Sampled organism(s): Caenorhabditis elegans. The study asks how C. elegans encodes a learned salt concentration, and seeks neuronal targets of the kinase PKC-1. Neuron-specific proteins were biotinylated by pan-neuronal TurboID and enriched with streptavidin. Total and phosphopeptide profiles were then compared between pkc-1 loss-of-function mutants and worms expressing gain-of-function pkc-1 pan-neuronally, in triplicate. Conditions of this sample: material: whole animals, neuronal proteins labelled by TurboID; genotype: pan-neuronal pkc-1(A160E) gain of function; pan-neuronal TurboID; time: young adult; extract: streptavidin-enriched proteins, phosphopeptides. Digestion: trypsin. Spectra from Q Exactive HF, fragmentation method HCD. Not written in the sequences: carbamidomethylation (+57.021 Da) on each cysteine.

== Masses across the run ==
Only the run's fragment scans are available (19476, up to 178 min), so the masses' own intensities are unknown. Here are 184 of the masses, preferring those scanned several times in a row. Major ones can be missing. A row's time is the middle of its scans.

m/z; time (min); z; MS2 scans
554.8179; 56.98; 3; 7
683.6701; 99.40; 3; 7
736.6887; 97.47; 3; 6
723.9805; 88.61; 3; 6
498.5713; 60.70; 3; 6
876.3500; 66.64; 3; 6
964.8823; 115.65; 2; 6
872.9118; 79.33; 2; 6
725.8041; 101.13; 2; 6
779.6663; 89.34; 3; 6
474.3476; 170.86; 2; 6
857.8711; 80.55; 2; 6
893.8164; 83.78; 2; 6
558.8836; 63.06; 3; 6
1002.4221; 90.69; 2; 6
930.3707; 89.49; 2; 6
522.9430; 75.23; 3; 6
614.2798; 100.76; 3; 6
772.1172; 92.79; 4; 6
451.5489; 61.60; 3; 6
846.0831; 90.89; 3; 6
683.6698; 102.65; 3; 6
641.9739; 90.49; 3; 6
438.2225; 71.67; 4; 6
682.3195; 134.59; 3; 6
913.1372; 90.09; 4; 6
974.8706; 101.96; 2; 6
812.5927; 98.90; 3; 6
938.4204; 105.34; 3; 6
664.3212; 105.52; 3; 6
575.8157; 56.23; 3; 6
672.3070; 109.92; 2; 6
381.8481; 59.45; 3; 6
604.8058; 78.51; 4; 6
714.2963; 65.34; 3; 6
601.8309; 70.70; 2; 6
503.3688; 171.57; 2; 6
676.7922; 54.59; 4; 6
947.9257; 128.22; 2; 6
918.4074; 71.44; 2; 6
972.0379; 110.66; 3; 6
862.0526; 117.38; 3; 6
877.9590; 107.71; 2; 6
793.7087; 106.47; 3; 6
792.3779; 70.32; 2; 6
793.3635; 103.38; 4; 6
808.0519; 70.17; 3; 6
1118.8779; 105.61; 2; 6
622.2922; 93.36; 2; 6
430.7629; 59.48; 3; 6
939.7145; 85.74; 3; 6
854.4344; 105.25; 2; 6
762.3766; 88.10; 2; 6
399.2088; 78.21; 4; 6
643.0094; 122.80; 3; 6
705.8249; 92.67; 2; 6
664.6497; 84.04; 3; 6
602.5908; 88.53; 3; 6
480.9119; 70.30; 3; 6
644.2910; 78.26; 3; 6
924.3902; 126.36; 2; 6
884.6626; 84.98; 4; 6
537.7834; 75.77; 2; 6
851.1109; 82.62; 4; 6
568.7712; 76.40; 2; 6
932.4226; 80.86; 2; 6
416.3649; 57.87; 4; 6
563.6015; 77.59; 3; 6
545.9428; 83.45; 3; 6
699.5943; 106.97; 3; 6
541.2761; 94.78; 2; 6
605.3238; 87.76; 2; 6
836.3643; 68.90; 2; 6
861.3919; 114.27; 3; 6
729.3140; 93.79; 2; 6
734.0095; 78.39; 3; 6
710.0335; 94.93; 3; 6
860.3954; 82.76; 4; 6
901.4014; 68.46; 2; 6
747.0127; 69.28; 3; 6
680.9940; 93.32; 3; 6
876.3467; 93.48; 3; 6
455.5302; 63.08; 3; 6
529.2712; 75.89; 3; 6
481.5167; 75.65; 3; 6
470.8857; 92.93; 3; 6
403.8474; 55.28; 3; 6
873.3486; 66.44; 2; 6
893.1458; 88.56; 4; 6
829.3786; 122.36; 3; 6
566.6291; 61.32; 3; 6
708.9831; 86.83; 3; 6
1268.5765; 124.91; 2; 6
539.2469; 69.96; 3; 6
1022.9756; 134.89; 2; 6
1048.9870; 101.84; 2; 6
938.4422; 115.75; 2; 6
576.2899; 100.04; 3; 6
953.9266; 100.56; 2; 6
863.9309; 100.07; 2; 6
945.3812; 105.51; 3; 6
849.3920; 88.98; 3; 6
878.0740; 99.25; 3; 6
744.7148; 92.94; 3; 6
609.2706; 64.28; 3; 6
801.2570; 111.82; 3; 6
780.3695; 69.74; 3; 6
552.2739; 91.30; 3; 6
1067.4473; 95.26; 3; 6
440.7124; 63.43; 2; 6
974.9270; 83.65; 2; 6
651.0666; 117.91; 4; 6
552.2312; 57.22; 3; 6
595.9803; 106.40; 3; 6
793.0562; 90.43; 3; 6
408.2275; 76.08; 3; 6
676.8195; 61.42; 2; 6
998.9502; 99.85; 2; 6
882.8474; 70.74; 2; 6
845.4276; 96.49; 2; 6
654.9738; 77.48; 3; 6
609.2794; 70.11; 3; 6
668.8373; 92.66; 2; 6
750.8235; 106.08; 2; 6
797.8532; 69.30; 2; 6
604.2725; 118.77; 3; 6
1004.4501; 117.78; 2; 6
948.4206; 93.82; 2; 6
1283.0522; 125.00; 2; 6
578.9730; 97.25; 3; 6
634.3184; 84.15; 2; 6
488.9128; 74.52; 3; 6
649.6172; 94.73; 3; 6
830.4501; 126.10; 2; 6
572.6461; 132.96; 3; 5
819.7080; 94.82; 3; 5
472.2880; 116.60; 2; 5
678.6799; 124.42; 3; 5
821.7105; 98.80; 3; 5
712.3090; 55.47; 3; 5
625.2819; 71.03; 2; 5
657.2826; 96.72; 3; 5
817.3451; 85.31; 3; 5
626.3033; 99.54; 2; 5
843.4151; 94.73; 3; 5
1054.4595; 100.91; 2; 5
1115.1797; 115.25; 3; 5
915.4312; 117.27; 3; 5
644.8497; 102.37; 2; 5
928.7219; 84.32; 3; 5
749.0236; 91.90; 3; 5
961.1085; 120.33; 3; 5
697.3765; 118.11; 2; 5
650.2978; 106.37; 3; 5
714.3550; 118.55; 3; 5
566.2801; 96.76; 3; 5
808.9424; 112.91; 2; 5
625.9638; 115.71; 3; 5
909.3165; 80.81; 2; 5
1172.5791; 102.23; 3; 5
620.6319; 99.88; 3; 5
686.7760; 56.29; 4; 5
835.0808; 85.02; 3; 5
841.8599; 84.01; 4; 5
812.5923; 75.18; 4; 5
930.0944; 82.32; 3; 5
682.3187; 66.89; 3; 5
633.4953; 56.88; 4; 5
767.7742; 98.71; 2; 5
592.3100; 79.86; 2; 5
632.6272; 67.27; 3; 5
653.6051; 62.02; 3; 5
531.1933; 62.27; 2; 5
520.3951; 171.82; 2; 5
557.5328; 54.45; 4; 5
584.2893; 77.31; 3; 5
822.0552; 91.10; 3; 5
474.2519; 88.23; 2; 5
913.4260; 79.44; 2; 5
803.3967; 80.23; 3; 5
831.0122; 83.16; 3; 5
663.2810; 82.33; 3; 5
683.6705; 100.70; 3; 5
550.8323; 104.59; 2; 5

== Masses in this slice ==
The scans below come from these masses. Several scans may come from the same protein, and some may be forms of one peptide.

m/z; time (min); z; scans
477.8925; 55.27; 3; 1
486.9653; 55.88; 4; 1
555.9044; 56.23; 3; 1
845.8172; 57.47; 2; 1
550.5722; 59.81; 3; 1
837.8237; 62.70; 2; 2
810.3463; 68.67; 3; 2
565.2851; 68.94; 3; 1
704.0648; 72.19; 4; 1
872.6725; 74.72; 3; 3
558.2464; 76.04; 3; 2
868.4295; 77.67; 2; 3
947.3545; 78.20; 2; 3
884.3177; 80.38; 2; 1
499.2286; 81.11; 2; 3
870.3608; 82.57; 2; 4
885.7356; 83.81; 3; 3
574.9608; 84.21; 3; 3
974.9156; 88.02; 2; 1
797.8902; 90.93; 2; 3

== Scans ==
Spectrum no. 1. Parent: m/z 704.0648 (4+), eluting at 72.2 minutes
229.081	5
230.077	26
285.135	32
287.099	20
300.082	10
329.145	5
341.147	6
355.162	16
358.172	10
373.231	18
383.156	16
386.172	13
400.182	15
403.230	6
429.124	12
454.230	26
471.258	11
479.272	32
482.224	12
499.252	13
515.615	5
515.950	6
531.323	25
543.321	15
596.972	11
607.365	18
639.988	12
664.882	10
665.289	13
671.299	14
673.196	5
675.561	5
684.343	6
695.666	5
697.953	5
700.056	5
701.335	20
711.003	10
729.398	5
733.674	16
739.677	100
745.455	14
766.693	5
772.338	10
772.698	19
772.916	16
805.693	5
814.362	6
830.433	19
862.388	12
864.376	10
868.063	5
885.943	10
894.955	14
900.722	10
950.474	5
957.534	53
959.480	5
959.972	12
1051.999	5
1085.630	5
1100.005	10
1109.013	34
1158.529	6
Top candidate: LGDNVDS[Phospho]DEEDSEDKKPDTLKVER
Posterior probability: 99%
From: DNA ligase IV (lig-4, Q95YE6)
Peak assignments:
y3	403.230
y4	531.323
y6	745.455
y6++	373.231
y8	957.534
y8++	479.272
y9	1085.630
y9++	543.321
y10++	607.365
y11++	664.882
y12++	729.398
y13++	772.916
y13+++	515.615
y14++	830.433
y15++	894.955
y15+++	596.972
y16++	959.480
y16+++	639.988
y19+++	772.338
y23+++	900.722
b4	400.182
b5	499.252
y15-H2O++	885.943
y16-H2O++	950.474
y19-H3PO4++	1109.013
y20-H3PO4++	1158.529
b4-NH3	383.156
b5-NH3	482.224
a5	471.258
internal DN	230.077
internal GDN	287.099
internal DNV	329.145
y13+++ 13C	515.950

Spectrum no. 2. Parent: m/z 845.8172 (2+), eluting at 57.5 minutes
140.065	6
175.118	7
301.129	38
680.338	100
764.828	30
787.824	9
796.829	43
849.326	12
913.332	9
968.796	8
Top candidate: YHGHS[Phospho]M[Oxidation]SDPGTSYR
Posterior probability: 30%
Alternatives: YHGHSM[Oxidation]S[Phospho]DPGTSYR, probability 30%; other, probability 40%
From: Probable pyruvate dehydrogenase E1 component subunit alpha, mitochondrial (pdha-1, P52899), if the peptide is right
Peak assignments, assuming the first:
y1	175.118
y6	680.338
b2	301.129
b8-H3PO4	913.332
parent-H3PO4++	796.829

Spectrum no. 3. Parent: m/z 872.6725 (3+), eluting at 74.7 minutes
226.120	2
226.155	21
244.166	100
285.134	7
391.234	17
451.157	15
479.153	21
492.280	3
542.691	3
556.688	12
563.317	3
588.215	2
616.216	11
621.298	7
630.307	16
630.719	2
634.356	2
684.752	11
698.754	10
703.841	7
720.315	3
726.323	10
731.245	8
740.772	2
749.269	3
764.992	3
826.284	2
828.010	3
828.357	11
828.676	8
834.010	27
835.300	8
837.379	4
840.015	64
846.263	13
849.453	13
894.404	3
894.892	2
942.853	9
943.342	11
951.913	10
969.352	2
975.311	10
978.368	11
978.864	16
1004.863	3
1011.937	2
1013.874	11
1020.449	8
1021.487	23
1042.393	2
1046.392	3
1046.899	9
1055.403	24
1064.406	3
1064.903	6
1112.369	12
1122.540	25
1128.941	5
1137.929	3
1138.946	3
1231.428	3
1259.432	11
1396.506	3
Top candidate: [Acetyl]-S[Phospho]DDHHDDEHFHTGDSGAAATFPK
Posterior probability: 99%
From: Eukaryotic translation initiation factor 5A-2 (iff-2, Q20751)
Peak assignments:
y2	244.166
y3	391.234
y4	492.280
y5	563.317
y6	634.356
y9	849.453
y11	1021.487
y12	1122.540
y13++	630.307
y14++	703.841
y17++	894.404
y18++	951.913
y19++	1020.449
y20+++	726.323
y2-H2O	226.155
y13-H2O++	621.298
y19-NH3++	1011.937
b4-H3PO4	479.153
b5-H3PO4	616.216
b6-H3PO4	731.245
b7-H3PO4	846.263
b8-H3PO4	975.311
b9-H3PO4	1112.369
b9-H3PO4++	556.688
b10-H3PO4	1259.432
b11-H3PO4	1396.506
b11-H3PO4++	698.754
b12-H3PO4++	749.269
b14-H3PO4++	835.300
b17-H3PO4++	942.853
b18-H3PO4++	978.368
b19-H3PO4++	1013.874
b20-H3PO4++	1064.406
b21-H3PO4++	1137.929
parent-H3PO4+++	840.015
internal HF	285.134
b18-H3PO4++ 13C	978.864
b20-H3PO4++ 13C	1064.903

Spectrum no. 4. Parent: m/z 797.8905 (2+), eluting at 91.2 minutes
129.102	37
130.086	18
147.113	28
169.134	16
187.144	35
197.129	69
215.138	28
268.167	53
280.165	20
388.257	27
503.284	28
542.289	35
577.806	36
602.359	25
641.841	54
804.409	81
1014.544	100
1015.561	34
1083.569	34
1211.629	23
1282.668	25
Top candidate: LTAGAS[Phospho]PISDVDLQK
Posterior probability: 99%
From: Uncharacterized protein F07F6.4 (F07F6.4, Q09531)
Peak assignments:
y1	147.113
y3	388.257
y4	503.284
y5	602.359
y7	804.409
y9	1014.544
b2	215.138
y1-H2O	129.102
y1-NH3	130.086
y10-H3PO4	1083.569
y10-H3PO4++	542.289
y11-H3PO4++	577.806
y12-H3PO4	1211.629
y13-H3PO4	1282.668
y13-H3PO4++	641.841
b2-H2O	197.129
b3-H2O	268.167
a2	187.144

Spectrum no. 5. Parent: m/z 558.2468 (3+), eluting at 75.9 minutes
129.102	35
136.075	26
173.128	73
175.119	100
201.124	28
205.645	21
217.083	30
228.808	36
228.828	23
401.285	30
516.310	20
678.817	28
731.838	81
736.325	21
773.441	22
Top candidate: LSEECNS[Phospho]EKDLLR
Posterior probability: 65%
Alternatives: LS[Phospho]EECNSEKDLLR, probability 20%
From: Rab-3-interacting molecule unc-10 (unc-10, Q22366)
Peak assignments, assuming the first:
y1	175.119
y3	401.285
y4	516.310
y6	773.441
b2	201.124
a2	173.128
internal SE	217.083

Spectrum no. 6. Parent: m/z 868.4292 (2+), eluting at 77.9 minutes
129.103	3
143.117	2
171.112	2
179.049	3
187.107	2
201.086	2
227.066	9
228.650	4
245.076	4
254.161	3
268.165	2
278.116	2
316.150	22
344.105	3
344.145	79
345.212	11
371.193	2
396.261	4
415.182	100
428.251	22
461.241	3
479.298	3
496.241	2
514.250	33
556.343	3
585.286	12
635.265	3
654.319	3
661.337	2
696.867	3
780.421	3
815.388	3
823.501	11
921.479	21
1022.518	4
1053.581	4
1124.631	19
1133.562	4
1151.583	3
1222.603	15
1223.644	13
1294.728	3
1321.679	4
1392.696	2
Top candidate: [Acetyl]-SDVAVAETPAVKT[Phospho]PTK
Posterior probability: 98%
From: Putative histone H1.6 (hil-6, O16277) (or a close relative)
Peak assignments:
y3	345.212
y5	654.319
y8	921.479
y8++	461.241
y9	1022.518
y10	1151.583
y11	1222.603
y12	1321.679
y12++	661.337
y13	1392.696
y13++	696.867
b2	245.076
b3	344.145
b4	415.182
b5	514.250
b6	585.286
b8	815.388
y1-H2O	129.103
y4-H3PO4	428.251
y5-H3PO4	556.343
y8-H3PO4	823.501
y10-H3PO4	1053.581
y10-H2O	1133.562
y11-H3PO4	1124.631
y13-H3PO4	1294.728
b2-H2O	227.066
b5-H2O	496.241
a3	316.150
internal VA-CO	143.117
internal VA	171.112
internal AE	201.086
internal PAV	268.165
internal AVAE	371.193
internal PAVK	396.261

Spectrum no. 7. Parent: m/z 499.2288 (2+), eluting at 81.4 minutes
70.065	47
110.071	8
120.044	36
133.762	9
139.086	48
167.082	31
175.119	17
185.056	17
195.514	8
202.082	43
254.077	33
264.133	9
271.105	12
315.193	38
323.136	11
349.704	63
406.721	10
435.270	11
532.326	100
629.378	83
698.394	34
Top candidate: SNS[Phospho]PPIFR
Posterior probability: 99%
From: Desumoylating isopeptidase 1 homolog (F36D4.5, H2KZK4)
Peak assignments:
y1	175.119
y3	435.270
y4	532.326
y5	629.378
y5++	315.193
b2	202.082
y6-H3PO4	698.394
y6-H3PO4++	349.704
y7-H3PO4++	406.721
b2-NH3	185.056
b3-H3PO4	271.105
imm(P)	70.065

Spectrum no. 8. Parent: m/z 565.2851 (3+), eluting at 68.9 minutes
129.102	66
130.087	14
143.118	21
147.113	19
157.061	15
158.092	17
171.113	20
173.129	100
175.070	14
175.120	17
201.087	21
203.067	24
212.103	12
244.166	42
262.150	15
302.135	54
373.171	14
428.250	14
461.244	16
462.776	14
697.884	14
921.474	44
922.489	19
Relative to scan 6, the neutral mass is about 42.01 Da lighter. Recurring here: scan 6's y8 and y8++. Moved by the same mass: scan 6's b2 to 203.067, b3 to 302.135, b4 to 373.171.
Top candidate: SDVAVAETPAVKT[Phospho]PTK
Posterior probability: 85%
Alternatives: other, probability 15%
From: Putative histone H1.6 (hil-6, O16277) (or a close relative)
Peak assignments:
y1	147.113
y8	921.474
y8++	461.244
b2	203.067
b3	302.135
b4	373.171
y1-H2O	129.102
y1-NH3	130.087
y4-H3PO4	428.250
y9-H3PO4++	462.776
a2	175.070

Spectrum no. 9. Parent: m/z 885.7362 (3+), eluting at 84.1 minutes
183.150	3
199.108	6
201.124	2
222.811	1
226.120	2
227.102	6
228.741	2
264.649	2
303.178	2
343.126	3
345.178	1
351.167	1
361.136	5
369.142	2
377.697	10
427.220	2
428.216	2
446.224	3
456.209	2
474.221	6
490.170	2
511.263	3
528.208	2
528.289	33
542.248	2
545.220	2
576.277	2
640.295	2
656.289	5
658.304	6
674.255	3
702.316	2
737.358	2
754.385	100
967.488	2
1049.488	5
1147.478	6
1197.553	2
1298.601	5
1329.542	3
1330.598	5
Top candidate: ISGSEPSPS[Phospho]PQPLTDDNVPEPQQR
Posterior probability: 80%
Alternatives: ISGSEPS[Phospho]PSPQPLTDDNVPEPQQR, probability 10%
From: Rab-3-interacting molecule unc-10 (unc-10, Q22366)
Peak assignments, assuming the first:
y2	303.178
y4	528.289
y4++	264.649
y6	754.385
y6++	377.697
y8	967.488
y10	1197.553
y11	1298.601
b2	201.124
b4	345.178
b5	474.221
b7	658.304
b11	1147.478
y4-NH3	511.263
b5-H2O	456.209
b7-H2O	640.295
b8-H2O	737.358
b11-H3PO4	1049.488
a5	446.224
internal EP-CO	199.108
internal PQ	226.120
internal EP	227.102
internal SGSE	361.136
internal PLTD	427.220
internal PS[Phospho]PQ	490.170
internal PLTDD	542.248
internal PLTDDN	656.289
internal PSPS[Phospho]PQ	674.255

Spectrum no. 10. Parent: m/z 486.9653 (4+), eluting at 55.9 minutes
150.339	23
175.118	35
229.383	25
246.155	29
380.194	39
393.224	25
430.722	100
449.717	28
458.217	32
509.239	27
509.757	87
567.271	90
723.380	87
Top candidate: QAS[Phospho]KESTDSAHSDKFAR
Posterior probability: 55%
Alternatives: QASKES[Phospho]TDSAHSDKFAR, probability 30%; QASKEST[Phospho]DSAHSDKFAR, probability 5%
From: Rab-3-interacting molecule unc-10 (unc-10, Q22366)
Peak assignments, assuming the first:
y1	175.118
y2	246.155
y3	393.224
y6	723.380
y7++	430.722
y9++	509.757
y10++	567.271

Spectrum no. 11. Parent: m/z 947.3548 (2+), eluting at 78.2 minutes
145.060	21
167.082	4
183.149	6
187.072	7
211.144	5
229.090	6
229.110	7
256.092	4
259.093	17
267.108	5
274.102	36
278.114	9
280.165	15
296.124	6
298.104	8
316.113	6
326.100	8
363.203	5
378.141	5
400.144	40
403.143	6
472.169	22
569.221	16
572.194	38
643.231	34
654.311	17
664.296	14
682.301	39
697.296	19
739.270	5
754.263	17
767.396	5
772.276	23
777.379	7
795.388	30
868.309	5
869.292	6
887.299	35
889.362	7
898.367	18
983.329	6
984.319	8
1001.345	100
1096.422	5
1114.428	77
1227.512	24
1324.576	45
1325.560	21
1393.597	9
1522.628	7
Top candidate: SGEES[Phospho]PLLNDEAGDHED
Posterior probability: 99%
From: Major facilitator superfamily (MFS) profile domain-containing protein (CELE_T10C6.6, H2FLL7)
Peak assignments:
y3	400.144
y5	572.194
y6	643.231
y7	772.276
y8	887.299
y9	1001.345
y10	1114.428
y11	1227.512
y12	1324.576
b2	145.060
b3	274.102
b4	403.143
y7-H2O	754.263
y8-H2O	869.292
y9-H2O	983.329
y9-NH3	984.319
y10-H2O	1096.422
y13-H3PO4	1393.597
y13-H3PO4++	697.296
y14-H3PO4	1522.628
b3-H2O	256.092
b5-H3PO4	472.169
b6-H3PO4	569.221
b7-H3PO4	682.301
b8-H3PO4	795.388
parent-H3PO4++	898.367
internal PL-CO	183.149
internal GE	187.072
internal PL	211.144
internal EE	259.093
internal HE	267.108
internal GEE-H2O	298.104
internal GEE	316.113
internal S[Phospho]PL	378.141

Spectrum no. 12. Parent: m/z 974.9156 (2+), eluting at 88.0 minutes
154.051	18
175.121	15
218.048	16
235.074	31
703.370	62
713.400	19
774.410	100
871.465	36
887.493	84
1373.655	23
Top candidate: SM[Oxidation]SSS[Phospho]EEDIIAGGGGNTLK
Posterior probability: 20%
Alternatives: SM[Oxidation]S[Phospho]SSEEDIIAGGGGNTLK, probability 20%; SM[Oxidation]SS[Phospho]SEEDIIAGGGGNTLK, probability 15%; other, probability 45%
From: Rab-3-interacting molecule unc-10 (unc-10, Q22366), if the peptide is right
Peak assignments, assuming the first:
y8	703.370
y9	774.410
y10	887.493
b2	235.074

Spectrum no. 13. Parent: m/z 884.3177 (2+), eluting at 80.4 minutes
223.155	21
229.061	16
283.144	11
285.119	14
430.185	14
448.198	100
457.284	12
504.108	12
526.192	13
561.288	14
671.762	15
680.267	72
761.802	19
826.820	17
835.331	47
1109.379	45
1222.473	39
Top candidate: no confident match

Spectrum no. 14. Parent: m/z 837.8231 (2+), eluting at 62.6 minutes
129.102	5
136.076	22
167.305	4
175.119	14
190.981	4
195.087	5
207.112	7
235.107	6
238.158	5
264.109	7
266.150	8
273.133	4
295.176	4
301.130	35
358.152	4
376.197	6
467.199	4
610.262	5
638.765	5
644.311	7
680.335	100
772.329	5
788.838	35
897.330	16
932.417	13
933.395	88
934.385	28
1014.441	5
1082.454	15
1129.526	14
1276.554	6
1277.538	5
Top candidate: YHGHSMS[Phospho]DPGTSYR
Posterior probability: 50%
Alternatives: YHGHS[Phospho]MSDPGTSYR, probability 40%
From: Probable pyruvate dehydrogenase E1 component subunit alpha, mitochondrial (pdha-1, P52899)
Peak assignments, assuming the first:
y1	175.119
y6	680.335
b2	301.130
b3	358.152
y10-H3PO4	1082.454
y11-H3PO4++	610.262
y12-H3PO4	1276.554
y12-H3PO4++	638.765
b8-H3PO4	897.330
a2	273.133
parent-H3PO4++	788.838
internal HG	195.087
imm(Y)	136.076

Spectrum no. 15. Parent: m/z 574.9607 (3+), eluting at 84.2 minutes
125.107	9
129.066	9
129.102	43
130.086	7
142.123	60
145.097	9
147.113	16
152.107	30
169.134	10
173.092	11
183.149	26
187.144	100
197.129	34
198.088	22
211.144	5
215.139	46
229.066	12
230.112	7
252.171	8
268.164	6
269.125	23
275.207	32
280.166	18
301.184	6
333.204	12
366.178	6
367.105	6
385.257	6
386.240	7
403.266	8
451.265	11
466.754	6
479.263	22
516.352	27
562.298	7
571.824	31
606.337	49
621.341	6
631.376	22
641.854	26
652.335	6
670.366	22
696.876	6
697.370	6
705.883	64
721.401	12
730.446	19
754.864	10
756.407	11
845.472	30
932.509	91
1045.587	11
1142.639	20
Compared with scan 4, the neutral mass is about 128.09 Da heavier. The peaks in common include that scan's b2 and y1. Shifted by that mass: that scan's y3 to 516.352 (y4 here), y4 to 631.376 (y5 here), y5 to 730.446 (y6 here), y7 to 932.509 (y8 here), y9 to 1142.639 (y10 here).
Top candidate: LTAGAS[Phospho]PISDVDLQKK
Posterior probability: 99%
From: Uncharacterized protein F07F6.4 (F07F6.4, Q09531)
Peak assignments:
y1	147.113
y2	275.207
y3	403.266
y4	516.352
y5	631.376
y6	730.446
y7	845.472
y8	932.509
y8++	466.754
y9	1045.587
y10	1142.639
y10++	571.824
y14++	754.864
b2	215.139
y1-H2O	129.102
y1-NH3	130.086
y3-H2O	385.257
y3-NH3	386.240
y11-H3PO4++	606.337
y12-H3PO4++	641.854
y13-H3PO4++	670.366
y14-H3PO4++	705.883
y15-H3PO4++	756.407
b2-H2O	197.129
b3-H2O	268.164
a2	187.144
internal AG	129.066
internal TA-CO	145.097
internal TA	173.092
internal PI-CO	183.149
internal PI	211.144
internal TAG	230.112

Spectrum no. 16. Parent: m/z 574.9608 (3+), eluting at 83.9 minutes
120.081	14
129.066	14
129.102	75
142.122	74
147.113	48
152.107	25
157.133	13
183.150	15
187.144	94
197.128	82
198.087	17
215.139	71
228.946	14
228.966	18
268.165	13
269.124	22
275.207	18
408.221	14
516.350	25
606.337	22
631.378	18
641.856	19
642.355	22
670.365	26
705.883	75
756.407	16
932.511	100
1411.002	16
Same precursor as scan 15 and at about the same time. The peaks in common include scan 15's b2, y1, y2, y4, y5 and y8.
Top candidate: LTAGAS[Phospho]PISDVDLQKK
Posterior probability: 98%
From: Uncharacterized protein F07F6.4 (F07F6.4, Q09531)
Peak assignments:
y1	147.113
y2	275.207
y4	516.350
y5	631.378
y8	932.511
b2	215.139
y1-H2O	129.102
y11-H3PO4++	606.337
y12-H3PO4++	641.856
y13-H3PO4++	670.365
y14-H3PO4++	705.883
y15-H3PO4++	756.407
b2-H2O	197.128
b3-H2O	268.165
a2	187.144
internal AG	129.066
y12-H3PO4++ 13C	642.355

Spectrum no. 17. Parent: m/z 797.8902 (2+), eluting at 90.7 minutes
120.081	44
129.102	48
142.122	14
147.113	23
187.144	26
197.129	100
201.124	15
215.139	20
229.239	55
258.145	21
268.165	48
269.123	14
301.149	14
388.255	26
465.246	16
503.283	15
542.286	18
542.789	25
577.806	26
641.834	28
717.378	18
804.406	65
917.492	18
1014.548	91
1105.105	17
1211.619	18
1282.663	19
Same precursor as scan 4. Recurring here: scan 4's b2, y1, y3, y4, y7 and y9.
Top candidate: LTAGAS[Phospho]PISDVDLQK
Posterior probability: 99%
From: Uncharacterized protein F07F6.4 (F07F6.4, Q09531)
Peak assignments:
y1	147.113
y3	388.255
y4	503.283
y6	717.378
y7	804.406
y8	917.492
y9	1014.548
b2	215.139
y1-H2O	129.102
y2-NH3	258.145
y10-H3PO4++	542.286
y11-H3PO4++	577.806
y12-H3PO4	1211.619
y13-H3PO4	1282.663
y13-H3PO4++	641.834
b2-H2O	197.129
b3-H2O	268.165
a2	187.144
internal IS	201.124
internal TAGA	301.149

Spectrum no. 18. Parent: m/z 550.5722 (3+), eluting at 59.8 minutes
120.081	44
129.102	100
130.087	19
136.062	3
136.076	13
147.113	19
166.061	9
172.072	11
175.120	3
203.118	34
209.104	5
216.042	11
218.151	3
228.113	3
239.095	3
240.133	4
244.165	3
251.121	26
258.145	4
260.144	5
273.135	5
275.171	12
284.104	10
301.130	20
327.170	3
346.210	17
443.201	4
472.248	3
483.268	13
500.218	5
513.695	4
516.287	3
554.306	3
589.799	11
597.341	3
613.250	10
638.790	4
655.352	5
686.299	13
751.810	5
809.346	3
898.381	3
Top candidate: FMKEDTY[Phospho]TAHAGAK
Posterior probability: 98%
From: Tyrosine-protein kinase abl-1 (abl-1, P03949)
Peak assignments:
y1	147.113
y2	218.151
y3	275.171
y4	346.210
y5	483.268
y6	554.306
y7	655.352
y8	898.381
y9++	500.218
y12++	686.299
y13++	751.810
y1-H2O	129.102
y1-NH3	130.087
y3-NH3	258.145
y11-H2O++	613.250
a2	251.121
internal AH	209.104
internal MK	260.144
imm(F)	120.081
imm(Y)	136.076
imm(Y(ph))	216.042

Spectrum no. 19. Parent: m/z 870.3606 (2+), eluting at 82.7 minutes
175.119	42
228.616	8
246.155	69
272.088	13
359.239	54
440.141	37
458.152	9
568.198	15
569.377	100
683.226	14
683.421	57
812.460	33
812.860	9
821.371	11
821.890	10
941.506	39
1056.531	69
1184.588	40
Top candidate: SS[Phospho]DGEQDEENPILAR
Posterior probability: 70%
Alternatives: S[Phospho]SDGEQDEENPILAR, probability 30%
From: OTU domain-containing protein (otub-3, Q19681)
Peak assignments, assuming the first:
y1	175.119
y2	246.155
y3	359.239
y5	569.377
y6	683.421
y7	812.460
y8	941.506
y9	1056.531
y10	1184.588
b3-H3PO4	272.088
b5-H3PO4	458.152
parent-H3PO4++	821.371

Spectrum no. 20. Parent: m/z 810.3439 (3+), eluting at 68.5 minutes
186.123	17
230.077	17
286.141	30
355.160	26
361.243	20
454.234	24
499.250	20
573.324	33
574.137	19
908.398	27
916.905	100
Compared with scan 1, this peptide measures about 384.22 Da lighter. The peaks in common include scan 1's b5. Moved by the same mass: that scan's y6 to 361.243 (y3 here), y8 to 573.324 (y5 here).
Top candidate: LGDNVDS[Phospho]DEEDSEDKKPDTLK
Posterior probability: 55%
Alternatives: LGDNVDSDEEDS[Phospho]EDKKPDTLK, probability 30%
From: DNA ligase IV (lig-4, Q95YE6)
Peak assignments, assuming the first:
y3	361.243
y5	573.324
y15++	908.398
b3	286.141
b5	499.250
y16-H3PO4++	916.905
internal DN	230.077

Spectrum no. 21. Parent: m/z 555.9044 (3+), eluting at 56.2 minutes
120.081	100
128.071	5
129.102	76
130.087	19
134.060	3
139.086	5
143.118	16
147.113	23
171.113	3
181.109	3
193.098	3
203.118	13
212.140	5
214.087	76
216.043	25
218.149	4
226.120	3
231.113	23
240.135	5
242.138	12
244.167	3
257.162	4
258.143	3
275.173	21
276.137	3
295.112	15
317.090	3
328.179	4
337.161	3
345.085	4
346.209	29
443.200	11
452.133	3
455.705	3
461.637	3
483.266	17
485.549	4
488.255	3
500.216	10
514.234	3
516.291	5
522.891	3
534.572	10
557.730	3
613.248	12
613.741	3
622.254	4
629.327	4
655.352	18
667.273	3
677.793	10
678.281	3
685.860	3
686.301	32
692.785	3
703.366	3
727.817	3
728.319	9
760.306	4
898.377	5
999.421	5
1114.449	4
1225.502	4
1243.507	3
Relative to scan 18, the neutral mass is about 16.00 Da heavier. Recurring here: scan 18's y2, y3, y4, y5, y7, y8, y9++ and y12++.
Top candidate: FM[Oxidation]KEDTY[Phospho]TAHAGAK
Posterior probability: 99%
From: Tyrosine-protein kinase abl-1 (abl-1, P03949)
Peak assignments:
y1	147.113
y2	218.149
y3	275.173
y4	346.209
y5	483.266
y5++	242.138
y7	655.352
y7++	328.179
y8	898.377
y9	999.421
y9++	500.216
y10	1114.449
y10++	557.730
y11	1243.507
y11++	622.254
y12++	686.301
b2	295.112
b5	667.273
b13++	760.306
y1-H2O	129.102
y1-NH3	130.087
y3-H2O	257.162
y3-NH3	258.143
y11-H2O	1225.502
y11-H2O++	613.248
y11-NH3++	613.741
y12-NH3++	677.793
b2-CH4SO	231.113
parent-CH4SO+++	534.572
internal M[Oxidation]K	276.137
internal TY[Phospho]-CO	317.090
internal AHAG	337.161
internal TY[Phospho]	345.085
imm(F)	120.081
imm(Y(ph))	216.043

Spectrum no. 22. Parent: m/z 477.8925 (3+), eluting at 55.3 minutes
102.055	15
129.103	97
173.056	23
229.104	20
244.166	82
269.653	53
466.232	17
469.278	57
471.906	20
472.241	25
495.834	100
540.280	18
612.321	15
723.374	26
Top candidate: DGAKPAAGGAS[Phospho]PGAPK
Posterior probability: 90%
From: Collagen triple helix repeat protein (C03C11.1, Q9XVT6)
Peak assignments:
y2	244.166
y5	469.278
b2	173.056
b6	540.280
y1-H2O	129.103
y6-H3PO4++	269.653
y9-H3PO4	723.374

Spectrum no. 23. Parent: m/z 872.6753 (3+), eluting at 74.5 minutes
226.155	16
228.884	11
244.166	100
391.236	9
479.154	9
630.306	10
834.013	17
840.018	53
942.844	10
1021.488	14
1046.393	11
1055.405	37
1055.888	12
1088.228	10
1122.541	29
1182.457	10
The same precursor as scan 3 and at about the same time. The peaks in common include that scan's y2, y3, y11, y12 and y13++.
Top candidate: [Acetyl]-S[Phospho]DDHHDDEHFHTGDSGAAATFPK
Posterior probability: 90%
From: Eukaryotic translation initiation factor 5A-2 (iff-2, Q20751)
Peak assignments:
y2	244.166
y3	391.236
y11	1021.488
y12	1122.541
y13++	630.306
y2-H2O	226.155
b4-H3PO4	479.154
b17-H3PO4++	942.844
parent-H3PO4+++	840.018

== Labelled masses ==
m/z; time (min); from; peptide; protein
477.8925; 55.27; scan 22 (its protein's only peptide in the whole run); DGAKPAAGGAS[Phospho]PGAPK; C03C11.1 (rests on one peptide)
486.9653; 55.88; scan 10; QAS[Phospho]KESTDSAHSDKFAR (site uncertain); unc-10
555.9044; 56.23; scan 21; FM[Oxidation]KEDTY[Phospho]TAHAGAK; abl-1
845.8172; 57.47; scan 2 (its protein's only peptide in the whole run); YHGHS[Phospho]M[Oxidation]SDPGTSYR (only a guess); pdha-1, if the peptide is right (rests on one peptide)
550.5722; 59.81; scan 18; FMKEDTY[Phospho]TAHAGAK; abl-1
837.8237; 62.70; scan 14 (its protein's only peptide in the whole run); YHGHSMS[Phospho]DPGTSYR (site uncertain); pdha-1 (rests on one peptide)
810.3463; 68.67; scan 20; LGDNVDS[Phospho]DEEDSEDKKPDTLK (site uncertain); lig-4
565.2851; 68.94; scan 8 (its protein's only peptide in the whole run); SDVAVAETPAVKT[Phospho]PTK; hil-6 (or a close relative) (rests on one peptide)
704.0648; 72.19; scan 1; LGDNVDS[Phospho]DEEDSEDKKPDTLKVER; lig-4
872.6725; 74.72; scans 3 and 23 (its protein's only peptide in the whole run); [Acetyl]-S[Phospho]DDHHDDEHFHTGDSGAAATFPK; iff-2 (rests on one peptide)
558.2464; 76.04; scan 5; LSEECNS[Phospho]EKDLLR (site uncertain); unc-10
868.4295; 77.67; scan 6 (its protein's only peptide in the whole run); [Acetyl]-SDVAVAETPAVKT[Phospho]PTK; hil-6 (or a close relative) (rests on one peptide)
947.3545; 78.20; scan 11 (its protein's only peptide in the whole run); SGEES[Phospho]PLLNDEAGDHED; Major facilitator superfamily (MFS) profile domain-containing protein (H2FLL7) (rests on one peptide)
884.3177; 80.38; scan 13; no label; -
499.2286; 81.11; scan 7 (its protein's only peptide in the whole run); SNS[Phospho]PPIFR; F36D4.5 (rests on one peptide)
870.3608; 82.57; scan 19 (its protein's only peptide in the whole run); SS[Phospho]DGEQDEENPILAR (site uncertain); otub-3 (rests on one peptide)
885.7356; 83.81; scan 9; ISGSEPSPS[Phospho]PQPLTDDNVPEPQQR (site uncertain); unc-10
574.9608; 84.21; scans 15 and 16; LTAGAS[Phospho]PISDVDLQKK; F07F6.4
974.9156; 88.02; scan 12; SM[Oxidation]SSS[Phospho]EEDIIAGGGGNTLK (only a guess); unc-10, if the peptide is right
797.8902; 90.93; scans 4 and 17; LTAGAS[Phospho]PISDVDLQK; F07F6.4

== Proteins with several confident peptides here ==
- Scans 1 and 20: 2 peptides of DNA ligase IV (lig-4, Q95YE6). These scans cover residues 596-619 of its 741 residues.
- Scans 4, 15, 16 and 17: 2 peptides of Uncharacterized protein F07F6.4 (F07F6.4, Q09531). These scans cover residues 418-433 of its 529 residues.
- Scans 5, 9 and 10: 3 peptides of Rab-3-interacting molecule unc-10 (unc-10, Q22366). These scans cover residues 140-163, 523-535 and 1367-1383 of its 1563 residues. Scan 12 may belong here too.